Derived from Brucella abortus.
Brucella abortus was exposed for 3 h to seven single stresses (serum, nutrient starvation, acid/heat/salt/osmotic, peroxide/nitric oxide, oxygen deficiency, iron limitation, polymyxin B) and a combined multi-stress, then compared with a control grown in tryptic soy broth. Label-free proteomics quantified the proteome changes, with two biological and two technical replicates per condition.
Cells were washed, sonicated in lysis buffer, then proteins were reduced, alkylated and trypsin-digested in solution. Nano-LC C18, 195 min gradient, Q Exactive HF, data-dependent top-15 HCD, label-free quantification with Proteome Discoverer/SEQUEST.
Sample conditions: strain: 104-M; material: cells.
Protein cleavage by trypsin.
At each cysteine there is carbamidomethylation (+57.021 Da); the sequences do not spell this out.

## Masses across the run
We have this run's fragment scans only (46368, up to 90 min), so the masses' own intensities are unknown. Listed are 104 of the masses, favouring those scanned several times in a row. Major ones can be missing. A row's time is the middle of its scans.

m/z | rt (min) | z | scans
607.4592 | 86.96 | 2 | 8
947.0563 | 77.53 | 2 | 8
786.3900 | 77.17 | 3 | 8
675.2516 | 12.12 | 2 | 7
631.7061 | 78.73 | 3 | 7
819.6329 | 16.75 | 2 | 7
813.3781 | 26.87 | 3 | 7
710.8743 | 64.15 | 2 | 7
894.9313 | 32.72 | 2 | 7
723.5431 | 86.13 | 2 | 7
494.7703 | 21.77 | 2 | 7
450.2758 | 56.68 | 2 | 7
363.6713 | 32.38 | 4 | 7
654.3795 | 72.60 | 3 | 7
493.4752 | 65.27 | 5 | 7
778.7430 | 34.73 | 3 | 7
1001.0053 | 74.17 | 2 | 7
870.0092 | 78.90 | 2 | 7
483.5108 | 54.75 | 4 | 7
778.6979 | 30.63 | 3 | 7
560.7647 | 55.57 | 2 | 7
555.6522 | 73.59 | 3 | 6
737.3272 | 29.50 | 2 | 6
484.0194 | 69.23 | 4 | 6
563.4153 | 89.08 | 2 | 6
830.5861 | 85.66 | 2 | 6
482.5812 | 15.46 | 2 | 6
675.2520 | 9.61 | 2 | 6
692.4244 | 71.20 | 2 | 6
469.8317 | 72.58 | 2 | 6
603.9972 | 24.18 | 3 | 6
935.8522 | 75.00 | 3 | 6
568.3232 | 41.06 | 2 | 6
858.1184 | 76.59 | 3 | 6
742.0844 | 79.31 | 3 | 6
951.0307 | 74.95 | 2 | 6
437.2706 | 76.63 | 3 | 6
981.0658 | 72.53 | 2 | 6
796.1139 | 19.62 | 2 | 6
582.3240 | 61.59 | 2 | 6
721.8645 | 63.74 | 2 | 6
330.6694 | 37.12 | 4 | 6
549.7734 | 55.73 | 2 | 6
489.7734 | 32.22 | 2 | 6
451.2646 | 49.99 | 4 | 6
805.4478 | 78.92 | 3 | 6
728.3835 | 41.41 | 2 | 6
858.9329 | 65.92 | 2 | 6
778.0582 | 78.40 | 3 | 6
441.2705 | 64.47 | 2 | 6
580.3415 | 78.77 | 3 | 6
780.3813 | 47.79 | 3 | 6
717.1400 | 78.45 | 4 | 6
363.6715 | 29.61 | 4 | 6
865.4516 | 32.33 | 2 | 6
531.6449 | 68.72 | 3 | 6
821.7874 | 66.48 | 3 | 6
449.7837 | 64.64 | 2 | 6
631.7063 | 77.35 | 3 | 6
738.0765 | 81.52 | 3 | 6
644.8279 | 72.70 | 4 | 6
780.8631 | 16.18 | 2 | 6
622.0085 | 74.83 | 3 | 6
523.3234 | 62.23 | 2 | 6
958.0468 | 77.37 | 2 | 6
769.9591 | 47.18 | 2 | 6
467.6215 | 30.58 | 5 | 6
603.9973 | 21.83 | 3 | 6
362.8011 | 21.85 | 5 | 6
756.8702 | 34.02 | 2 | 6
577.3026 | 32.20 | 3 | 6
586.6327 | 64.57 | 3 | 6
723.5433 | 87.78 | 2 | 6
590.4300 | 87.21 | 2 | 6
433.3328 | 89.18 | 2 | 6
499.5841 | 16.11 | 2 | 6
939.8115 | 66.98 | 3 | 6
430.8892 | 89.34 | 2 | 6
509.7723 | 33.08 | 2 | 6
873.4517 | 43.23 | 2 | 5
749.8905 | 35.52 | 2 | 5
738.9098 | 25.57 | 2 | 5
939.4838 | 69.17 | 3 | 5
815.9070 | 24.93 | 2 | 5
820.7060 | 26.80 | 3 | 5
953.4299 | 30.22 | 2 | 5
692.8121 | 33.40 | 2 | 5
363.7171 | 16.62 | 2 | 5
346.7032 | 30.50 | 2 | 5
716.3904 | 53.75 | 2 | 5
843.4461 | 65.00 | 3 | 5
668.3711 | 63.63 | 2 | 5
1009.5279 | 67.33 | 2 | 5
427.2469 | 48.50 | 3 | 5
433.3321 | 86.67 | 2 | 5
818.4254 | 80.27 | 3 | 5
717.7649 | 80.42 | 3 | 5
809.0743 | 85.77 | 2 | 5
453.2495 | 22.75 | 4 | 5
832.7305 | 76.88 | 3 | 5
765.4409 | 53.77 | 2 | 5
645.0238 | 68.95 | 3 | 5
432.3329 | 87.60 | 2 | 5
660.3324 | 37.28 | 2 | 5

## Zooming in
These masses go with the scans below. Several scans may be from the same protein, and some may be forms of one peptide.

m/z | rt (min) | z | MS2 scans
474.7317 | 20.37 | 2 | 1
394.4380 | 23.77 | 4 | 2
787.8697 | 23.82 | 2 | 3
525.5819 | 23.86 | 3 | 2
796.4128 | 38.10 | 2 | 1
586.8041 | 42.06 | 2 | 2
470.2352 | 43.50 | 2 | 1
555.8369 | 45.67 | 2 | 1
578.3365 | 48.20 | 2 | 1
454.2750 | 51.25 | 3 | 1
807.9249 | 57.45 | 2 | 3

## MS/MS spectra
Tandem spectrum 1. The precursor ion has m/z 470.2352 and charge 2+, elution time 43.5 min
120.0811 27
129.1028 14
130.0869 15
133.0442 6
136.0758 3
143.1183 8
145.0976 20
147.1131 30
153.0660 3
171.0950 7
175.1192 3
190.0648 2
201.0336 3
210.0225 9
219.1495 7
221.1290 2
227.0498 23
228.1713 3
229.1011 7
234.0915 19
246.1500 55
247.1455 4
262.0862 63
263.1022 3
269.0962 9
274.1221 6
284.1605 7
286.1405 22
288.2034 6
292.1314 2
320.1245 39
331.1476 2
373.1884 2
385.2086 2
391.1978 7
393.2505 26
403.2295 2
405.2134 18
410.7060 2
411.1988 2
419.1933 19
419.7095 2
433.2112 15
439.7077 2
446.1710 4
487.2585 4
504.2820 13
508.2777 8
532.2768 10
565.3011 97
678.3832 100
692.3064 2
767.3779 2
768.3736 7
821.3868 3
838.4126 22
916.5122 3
Candidates, best first:
- TCIGDFVK (almost certain)
Source protein: Saccharopine dehydrogenase family protein (BruAb1_0361, Q57F24)
Fragment annotation: y1 = 147.1131; y3 = 393.2505; y4 = 508.2777; y5 = 565.3011; y6 = 678.3832; y7 = 838.4126; y7++ = 419.7095; b2 = 262.0862; y1-H2O = 129.1028; y1-NH3 = 130.0869; y2-H2O = 228.1713; y7-NH3 = 821.3868; y7-H2O++ = 410.7060; y7-NH3++ = 411.1988; a2 = 234.0915; int FV-CO = 219.1495; int FV = 247.1455; int DF = 263.1022; int CI = 274.1221; int IGD = 286.1405; int GDF = 320.1245; int GDFV = 419.1933; int IGDF = 433.2112; int CIGD = 446.1710; F immonium = 120.0811; C(cam) immonium = 133.0442

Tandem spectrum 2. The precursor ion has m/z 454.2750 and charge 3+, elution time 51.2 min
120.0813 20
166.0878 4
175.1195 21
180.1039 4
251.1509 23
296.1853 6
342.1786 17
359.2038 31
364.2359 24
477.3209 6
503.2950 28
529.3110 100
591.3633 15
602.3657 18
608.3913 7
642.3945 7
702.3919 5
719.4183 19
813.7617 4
Candidates, best first:
- LHILNQIGLPSR (almost certain)
Source protein: Saccharopine dehydrogenase family protein (BruAb1_0361, Q57F24)
Fragment annotation: y1 = 175.1195; y3 = 359.2038; y3++ = 180.1039; y5 = 529.3110; y6 = 642.3945; b2 = 251.1509; b3 = 364.2359; b4 = 477.3209; b5 = 591.3633; b5++ = 296.1853; b6 = 719.4183; y3-NH3 = 342.1786; b6-NH3 = 702.3919

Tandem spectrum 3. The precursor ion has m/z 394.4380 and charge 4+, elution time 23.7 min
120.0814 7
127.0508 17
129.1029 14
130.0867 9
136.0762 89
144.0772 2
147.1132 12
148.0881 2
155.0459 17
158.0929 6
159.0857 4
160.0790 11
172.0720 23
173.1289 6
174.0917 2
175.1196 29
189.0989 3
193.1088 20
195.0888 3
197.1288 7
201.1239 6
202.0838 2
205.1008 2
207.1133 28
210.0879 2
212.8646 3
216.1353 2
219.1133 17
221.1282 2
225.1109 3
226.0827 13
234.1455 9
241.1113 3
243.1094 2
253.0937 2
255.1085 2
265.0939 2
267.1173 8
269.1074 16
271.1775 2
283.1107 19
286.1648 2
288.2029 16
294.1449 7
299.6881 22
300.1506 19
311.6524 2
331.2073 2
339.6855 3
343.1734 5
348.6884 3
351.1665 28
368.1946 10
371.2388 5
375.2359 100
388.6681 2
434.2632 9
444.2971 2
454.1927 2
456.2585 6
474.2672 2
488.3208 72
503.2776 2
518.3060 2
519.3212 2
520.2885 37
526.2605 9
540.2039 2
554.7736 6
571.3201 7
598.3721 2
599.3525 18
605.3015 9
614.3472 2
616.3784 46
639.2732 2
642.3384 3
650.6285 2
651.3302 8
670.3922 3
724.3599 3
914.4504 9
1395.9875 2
Candidates, best first:
- AYMTGHDEVHSLSK (almost certain)
Source protein: Saccharopine dehydrogenase family protein (BruAb1_0361, Q57F24)
Fragment annotation: y1 = 147.1132; y2 = 234.1455; y4 = 434.2632; y5 = 571.3201; y5++ = 286.1648; y6 = 670.3922; y8 = 914.4504; y9++ = 526.2605; y10++ = 554.7736; y11++ = 605.3015; y1-H2O = 129.1029; y1-NH3 = 130.0867; y2-H2O = 216.1353; a2 = 207.1133; Y immonium = 136.0762

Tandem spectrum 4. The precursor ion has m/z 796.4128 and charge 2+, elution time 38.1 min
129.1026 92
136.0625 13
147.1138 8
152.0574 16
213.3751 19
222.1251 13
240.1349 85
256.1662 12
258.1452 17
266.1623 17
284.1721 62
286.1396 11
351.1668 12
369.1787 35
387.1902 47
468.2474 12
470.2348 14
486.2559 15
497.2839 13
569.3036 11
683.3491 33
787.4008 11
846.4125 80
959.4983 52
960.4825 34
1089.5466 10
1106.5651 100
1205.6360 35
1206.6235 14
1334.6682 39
Candidates, best first:
- EKEVFIYNVADHK (almost certain)
Source protein: Saccharopine dehydrogenase family protein (BruAb1_0361, Q57F24)
Fragment annotation: y1 = 147.1138; y2 = 284.1721; y4 = 470.2348; y5 = 569.3036; y6 = 683.3491; y7 = 846.4125; y8 = 959.4983; y9 = 1106.5651; y10 = 1205.6360; y11 = 1334.6682; b2 = 258.1452; b3 = 387.1902; b4 = 486.2559; y1-H2O = 129.1026; y2-H2O = 266.1623; y9-NH3 = 1089.5466; b2-H2O = 240.1349; b3-H2O = 369.1787; b4-H2O = 468.2474; p-H2O++ = 787.4008; int VAD = 286.1396

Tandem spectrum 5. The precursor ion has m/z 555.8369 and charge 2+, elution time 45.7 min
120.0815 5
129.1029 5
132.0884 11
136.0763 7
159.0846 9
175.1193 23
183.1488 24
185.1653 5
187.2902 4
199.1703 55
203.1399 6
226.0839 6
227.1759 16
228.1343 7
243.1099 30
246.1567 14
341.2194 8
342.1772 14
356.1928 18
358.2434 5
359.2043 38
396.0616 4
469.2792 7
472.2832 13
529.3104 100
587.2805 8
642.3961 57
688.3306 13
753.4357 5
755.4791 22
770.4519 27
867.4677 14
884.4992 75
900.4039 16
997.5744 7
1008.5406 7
Against scan 2, the neutral mass is about 250.14 Da lighter. The peaks in common include scan 2's y1, y3, y5 and y6. Moved by the same mass: scan 2's b4 to 227.1759 (b2 here), b5 to 341.2194 (b3 here), b6 to 469.2792 (b4 here).
Candidates, best first:
- ILNQIGLPSR (almost certain)
Source protein: Saccharopine dehydrogenase family protein (BruAb1_0361, Q57F24)
Fragment annotation: y1 = 175.1193; y3 = 359.2043; y4 = 472.2832; y5 = 529.3104; y6 = 642.3961; y7 = 770.4519; y8 = 884.4992; y9 = 997.5744; b2 = 227.1759; b3 = 341.2194; b4 = 469.2792; y3-NH3 = 342.1772; y7-NH3 = 753.4357; y8-NH3 = 867.4677; int LN = 228.1343; int NQ = 243.1099; int LNQ = 356.1928

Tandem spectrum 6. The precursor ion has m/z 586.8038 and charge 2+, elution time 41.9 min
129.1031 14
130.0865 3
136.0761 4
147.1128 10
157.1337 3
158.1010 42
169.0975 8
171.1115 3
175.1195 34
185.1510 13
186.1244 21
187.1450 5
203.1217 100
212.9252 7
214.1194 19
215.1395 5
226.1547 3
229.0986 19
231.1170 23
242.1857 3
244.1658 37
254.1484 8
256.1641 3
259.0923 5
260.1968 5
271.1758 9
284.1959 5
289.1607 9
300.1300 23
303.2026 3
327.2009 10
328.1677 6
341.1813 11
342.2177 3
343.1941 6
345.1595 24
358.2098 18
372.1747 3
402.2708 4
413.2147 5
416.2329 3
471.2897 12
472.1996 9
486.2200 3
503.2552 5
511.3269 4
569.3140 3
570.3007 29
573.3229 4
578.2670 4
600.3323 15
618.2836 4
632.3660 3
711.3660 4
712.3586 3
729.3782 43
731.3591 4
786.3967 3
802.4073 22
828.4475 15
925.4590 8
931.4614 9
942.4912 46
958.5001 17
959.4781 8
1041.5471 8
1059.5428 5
Candidates, best first:
- MVNVEELNPK (almost certain)
Source protein: Saccharopine dehydrogenase family protein (BruAb1_0361, Q57F24)
Fragment annotation: y1 = 147.1128; y2 = 244.1658; y3 = 358.2098; y4 = 471.2897; y5 = 600.3323; y6 = 729.3782; y7 = 828.4475; y8 = 942.4912; b2 = 231.1170; b3 = 345.1595; y1-H2O = 129.1031; y1-NH3 = 130.0865; y2-H2O = 226.1547; y3-NH3 = 341.1813; y6-H2O = 711.3660; y6-NH3 = 712.3586; y8-NH3 = 925.4590; a2 = 203.1217; int VN-CO = 186.1244; int VN = 214.1194; int EE = 259.0923; int EEL = 372.1747; int EELN = 486.2200

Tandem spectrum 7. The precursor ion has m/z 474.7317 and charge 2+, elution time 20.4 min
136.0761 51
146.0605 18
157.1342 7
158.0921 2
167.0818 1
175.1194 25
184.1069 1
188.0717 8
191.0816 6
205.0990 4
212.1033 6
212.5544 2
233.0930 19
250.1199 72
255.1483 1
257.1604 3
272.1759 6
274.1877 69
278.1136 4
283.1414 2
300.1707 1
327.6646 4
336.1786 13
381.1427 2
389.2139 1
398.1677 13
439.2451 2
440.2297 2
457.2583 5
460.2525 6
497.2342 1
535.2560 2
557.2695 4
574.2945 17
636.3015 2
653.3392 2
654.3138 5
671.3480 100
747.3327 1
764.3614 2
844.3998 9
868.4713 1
Candidates, best first:
- NYPNADVR (almost certain)
Source protein: Saccharopine dehydrogenase family protein (BruAb1_0361, Q57F24)
Fragment annotation: y1 = 175.1194; y2 = 274.1877; y3 = 389.2139; y4 = 460.2525; y5 = 574.2945; y6 = 671.3480; y6++ = 336.1786; b2 = 278.1136; y1-NH3 = 158.0921; y2-NH3 = 257.1604; y5-NH3 = 557.2695; y6-H2O = 653.3392; y6-NH3++ = 327.6646; a2 = 250.1199; int PN-CO = 184.1069; int PN = 212.1033; int PNA = 283.1414; int PNAD = 398.1677; int PNADV = 497.2342; Y immonium = 136.0761

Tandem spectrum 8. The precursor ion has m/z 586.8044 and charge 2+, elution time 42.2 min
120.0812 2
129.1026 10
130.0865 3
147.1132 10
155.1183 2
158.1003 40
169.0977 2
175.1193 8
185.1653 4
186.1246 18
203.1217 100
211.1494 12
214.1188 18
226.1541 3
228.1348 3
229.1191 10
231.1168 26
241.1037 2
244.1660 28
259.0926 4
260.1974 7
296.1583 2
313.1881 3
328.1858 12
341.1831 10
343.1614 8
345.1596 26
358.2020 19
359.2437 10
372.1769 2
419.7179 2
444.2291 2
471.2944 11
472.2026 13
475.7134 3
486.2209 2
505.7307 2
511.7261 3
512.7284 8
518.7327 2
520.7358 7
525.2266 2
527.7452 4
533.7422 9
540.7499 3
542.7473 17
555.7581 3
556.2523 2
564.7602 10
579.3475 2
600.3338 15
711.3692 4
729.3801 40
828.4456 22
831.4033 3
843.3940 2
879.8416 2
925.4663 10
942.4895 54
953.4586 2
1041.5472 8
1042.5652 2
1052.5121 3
The same precursor as scan 6 and at about the same time. Shared peaks include scan 6's b3, y1, y2, y4, y5, y6, y7 and y8.
Candidates, best first:
- MVNVEELNPK (almost certain)
Source protein: Saccharopine dehydrogenase family protein (BruAb1_0361, Q57F24)
Fragment annotation: y1 = 147.1132; y2 = 244.1660; y4 = 471.2944; y5 = 600.3338; y6 = 729.3801; y7 = 828.4456; y8 = 942.4895; b2 = 231.1168; b3 = 345.1596; b4 = 444.2291; y1-H2O = 129.1026; y1-NH3 = 130.0865; y2-H2O = 226.1541; y3-NH3 = 341.1831; y6-H2O = 711.3692; y8-NH3 = 925.4663; a2 = 203.1217; int VN-CO = 186.1246; int VN = 214.1188; int LN = 228.1348; int VE = 229.1191; int EE = 259.0926; int VNV = 313.1881; int NVE = 343.1614; int EEL = 372.1769; int NVEE = 472.2026; int EELN = 486.2209

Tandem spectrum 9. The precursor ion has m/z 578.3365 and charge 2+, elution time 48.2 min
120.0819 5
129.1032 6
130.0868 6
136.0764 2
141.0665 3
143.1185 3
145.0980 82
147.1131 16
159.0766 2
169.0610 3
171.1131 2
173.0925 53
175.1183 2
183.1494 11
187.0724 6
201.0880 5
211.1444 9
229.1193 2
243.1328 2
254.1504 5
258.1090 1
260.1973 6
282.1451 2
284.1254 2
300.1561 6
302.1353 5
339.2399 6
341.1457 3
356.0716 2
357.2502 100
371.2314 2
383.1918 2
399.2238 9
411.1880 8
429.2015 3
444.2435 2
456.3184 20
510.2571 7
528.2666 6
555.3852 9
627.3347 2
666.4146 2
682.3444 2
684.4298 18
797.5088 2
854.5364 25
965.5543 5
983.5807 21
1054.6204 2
Candidates, best first:
- TAEGLEVVPLK (almost certain)
Source protein: Saccharopine dehydrogenase family protein (BruAb1_0361, Q57F24)
Fragment annotation: y1 = 147.1131; y2 = 260.1973; y3 = 357.2502; y4 = 456.3184; y5 = 555.3852; y6 = 684.4298; y7 = 797.5088; y8 = 854.5364; y9 = 983.5807; y10 = 1054.6204; b2 = 173.0925; b3 = 302.1353; y1-H2O = 129.1032; y1-NH3 = 130.0868; y3-H2O = 339.2399; y6-H2O = 666.4146; b3-H2O = 284.1254; b4-H2O = 341.1457; b7-H2O = 682.3444; a2 = 145.0980; int GL-CO = 143.1185; int EG-CO = 159.0766; int EG-H2O = 169.0610; int GL = 171.1131; int PL-CO = 183.1494; int EG = 187.0724; int AE = 201.0880; int PL = 211.1444; int EV = 229.1193; int LE = 243.1328; int AEG = 258.1090; int EGL-H2O = 282.1451; int EGL = 300.1561; int GLEV = 399.2238; int EGLE = 429.2015

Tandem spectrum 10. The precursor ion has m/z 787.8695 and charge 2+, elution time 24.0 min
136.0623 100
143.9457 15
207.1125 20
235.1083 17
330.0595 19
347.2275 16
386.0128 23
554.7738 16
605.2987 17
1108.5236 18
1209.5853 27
Candidates, best first:
- AYMTGHDEVHSLSK (highly likely)
Source protein: Saccharopine dehydrogenase family protein (BruAb1_0361, Q57F24)
Fragment annotation: y3 = 347.2275; y10 = 1108.5236; y10++ = 554.7738; y11 = 1209.5853; y11++ = 605.2987; b2 = 235.1083; a2 = 207.1125

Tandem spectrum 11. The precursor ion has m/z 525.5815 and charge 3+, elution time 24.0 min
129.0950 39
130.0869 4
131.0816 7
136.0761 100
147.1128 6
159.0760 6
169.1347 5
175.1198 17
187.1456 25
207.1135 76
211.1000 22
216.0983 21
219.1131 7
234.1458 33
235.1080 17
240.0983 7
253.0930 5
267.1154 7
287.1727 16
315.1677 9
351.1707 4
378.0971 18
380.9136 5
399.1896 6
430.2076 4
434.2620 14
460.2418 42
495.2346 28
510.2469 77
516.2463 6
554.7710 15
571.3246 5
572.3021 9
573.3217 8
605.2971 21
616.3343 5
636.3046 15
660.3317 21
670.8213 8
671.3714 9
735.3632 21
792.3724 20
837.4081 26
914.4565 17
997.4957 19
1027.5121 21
The same neutral mass as scan 3, at another charge and at about the same time. Recurring here: that scan's y1, y2, y4, y5, y8, y10++ and y11++.
Candidates, best first:
- AYMTGHDEVHSLSK (almost certain)
Source protein: Saccharopine dehydrogenase family protein (BruAb1_0361, Q57F24)
Fragment annotation: y1 = 147.1128; y2 = 234.1458; y4 = 434.2620; y5 = 571.3246; y8 = 914.4565; y10++ = 554.7710; y11++ = 605.2971; y12++ = 670.8213; b2 = 235.1080; y1-NH3 = 130.0869; a2 = 207.1135; Y immonium = 136.0761

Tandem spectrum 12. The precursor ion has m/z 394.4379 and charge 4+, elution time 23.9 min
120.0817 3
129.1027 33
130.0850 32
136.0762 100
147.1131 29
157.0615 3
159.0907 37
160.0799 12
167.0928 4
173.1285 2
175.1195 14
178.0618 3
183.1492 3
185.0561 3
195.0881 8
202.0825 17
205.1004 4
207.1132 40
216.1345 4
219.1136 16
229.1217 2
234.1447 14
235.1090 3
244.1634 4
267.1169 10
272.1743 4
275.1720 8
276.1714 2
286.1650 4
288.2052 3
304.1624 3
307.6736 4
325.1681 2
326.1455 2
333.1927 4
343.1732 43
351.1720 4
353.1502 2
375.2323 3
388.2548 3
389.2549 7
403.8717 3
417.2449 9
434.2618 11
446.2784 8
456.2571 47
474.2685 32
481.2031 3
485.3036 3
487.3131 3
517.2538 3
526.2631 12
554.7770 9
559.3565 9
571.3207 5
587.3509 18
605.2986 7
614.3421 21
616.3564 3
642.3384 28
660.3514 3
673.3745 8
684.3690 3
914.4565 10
Same neutral mass as scan 11, in a different charge state and at about the same time. Recurring here: that scan's b2, y1, y2, y4, y5, y8, y10++ and y11++.
Candidates, best first:
- AYMTGHDEVHSLSK (almost certain)
Source protein: Saccharopine dehydrogenase family protein (BruAb1_0361, Q57F24)
Fragment annotation: y1 = 147.1131; y2 = 234.1447; y4 = 434.2618; y5 = 571.3207; y5++ = 286.1650; y8 = 914.4565; y9++ = 526.2631; y9+++ = 351.1720; y10++ = 554.7770; y11++ = 605.2986; y11+++ = 403.8717; b2 = 235.1090; y1-H2O = 129.1027; y1-NH3 = 130.0850; y2-H2O = 216.1345; y9-H2O++ = 517.2538; a2 = 207.1132; int HDEV = 481.2031; Y immonium = 136.0762

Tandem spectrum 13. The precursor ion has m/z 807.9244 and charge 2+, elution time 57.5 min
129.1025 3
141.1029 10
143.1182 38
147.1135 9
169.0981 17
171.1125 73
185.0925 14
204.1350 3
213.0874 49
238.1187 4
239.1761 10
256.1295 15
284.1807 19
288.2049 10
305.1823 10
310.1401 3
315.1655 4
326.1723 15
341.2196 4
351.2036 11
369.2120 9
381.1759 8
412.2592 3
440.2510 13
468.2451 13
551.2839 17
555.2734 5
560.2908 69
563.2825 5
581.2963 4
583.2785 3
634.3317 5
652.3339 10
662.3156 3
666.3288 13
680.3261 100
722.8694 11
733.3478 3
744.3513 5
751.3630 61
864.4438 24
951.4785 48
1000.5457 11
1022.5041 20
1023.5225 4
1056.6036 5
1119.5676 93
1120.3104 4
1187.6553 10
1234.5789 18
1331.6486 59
Candidates, best first:
- AVLPDPASLAPDYTGK (almost certain)
Source protein: Saccharopine dehydrogenase family protein (BruAb1_0361, Q57F24)
Fragment annotation: y1 = 147.1135; y2 = 204.1350; y3 = 305.1823; y4 = 468.2451; y5 = 583.2785; y6 = 680.3261; y7 = 751.3630; y8 = 864.4438; y9 = 951.4785; y11 = 1119.5676; y11++ = 560.2908; y13 = 1331.6486; y13++ = 666.3288; y14++ = 722.8694; b2 = 171.1125; y1-H2O = 129.1025; y6-H2O = 662.3156; y7-H2O = 733.3478; y11-H2O++ = 551.2839; a2 = 143.1182; int PA-CO = 141.1029; int PA = 169.0981; int PD-CO = 185.0925; int PD = 213.0874; int PAS-H2O = 238.1187; int PAS = 256.1295; int PDP = 310.1401; int LPD = 326.1723; int PASL = 369.2120; int PDPA = 381.1759; int PASLA = 440.2510; int PDPASL = 581.2963

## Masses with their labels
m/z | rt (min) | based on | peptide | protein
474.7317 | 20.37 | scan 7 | NYPNADVR | Saccharopine dehydrogenase family protein (Q57F24)
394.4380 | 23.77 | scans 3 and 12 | AYMTGHDEVHSLSK | Saccharopine dehydrogenase family protein (Q57F24)
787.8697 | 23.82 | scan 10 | AYMTGHDEVHSLSK | Saccharopine dehydrogenase family protein (Q57F24)
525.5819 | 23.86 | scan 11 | AYMTGHDEVHSLSK | Saccharopine dehydrogenase family protein (Q57F24)
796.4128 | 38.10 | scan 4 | EKEVFIYNVADHK | Saccharopine dehydrogenase family protein (Q57F24)
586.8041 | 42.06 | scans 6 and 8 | MVNVEELNPK | Saccharopine dehydrogenase family protein (Q57F24)
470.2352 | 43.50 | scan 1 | TCIGDFVK | Saccharopine dehydrogenase family protein (Q57F24)
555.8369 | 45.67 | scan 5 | ILNQIGLPSR | Saccharopine dehydrogenase family protein (Q57F24)
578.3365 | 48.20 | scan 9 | TAEGLEVVPLK | Saccharopine dehydrogenase family protein (Q57F24)
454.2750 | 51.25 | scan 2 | LHILNQIGLPSR | Saccharopine dehydrogenase family protein (Q57F24)
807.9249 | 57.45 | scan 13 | AVLPDPASLAPDYTGK | Saccharopine dehydrogenase family protein (Q57F24)

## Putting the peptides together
- Scans 1, 2, 3, 4, 5, 6, 7, 8, 9, 10, 11, 12 and 13: 9 peptides of Saccharopine dehydrogenase family protein (BruAb1_0361, Q57F24). These scans cover residues 235-256, 285-295, 299-322, 329-341, 377-386 and 389-400 of its 413 residues.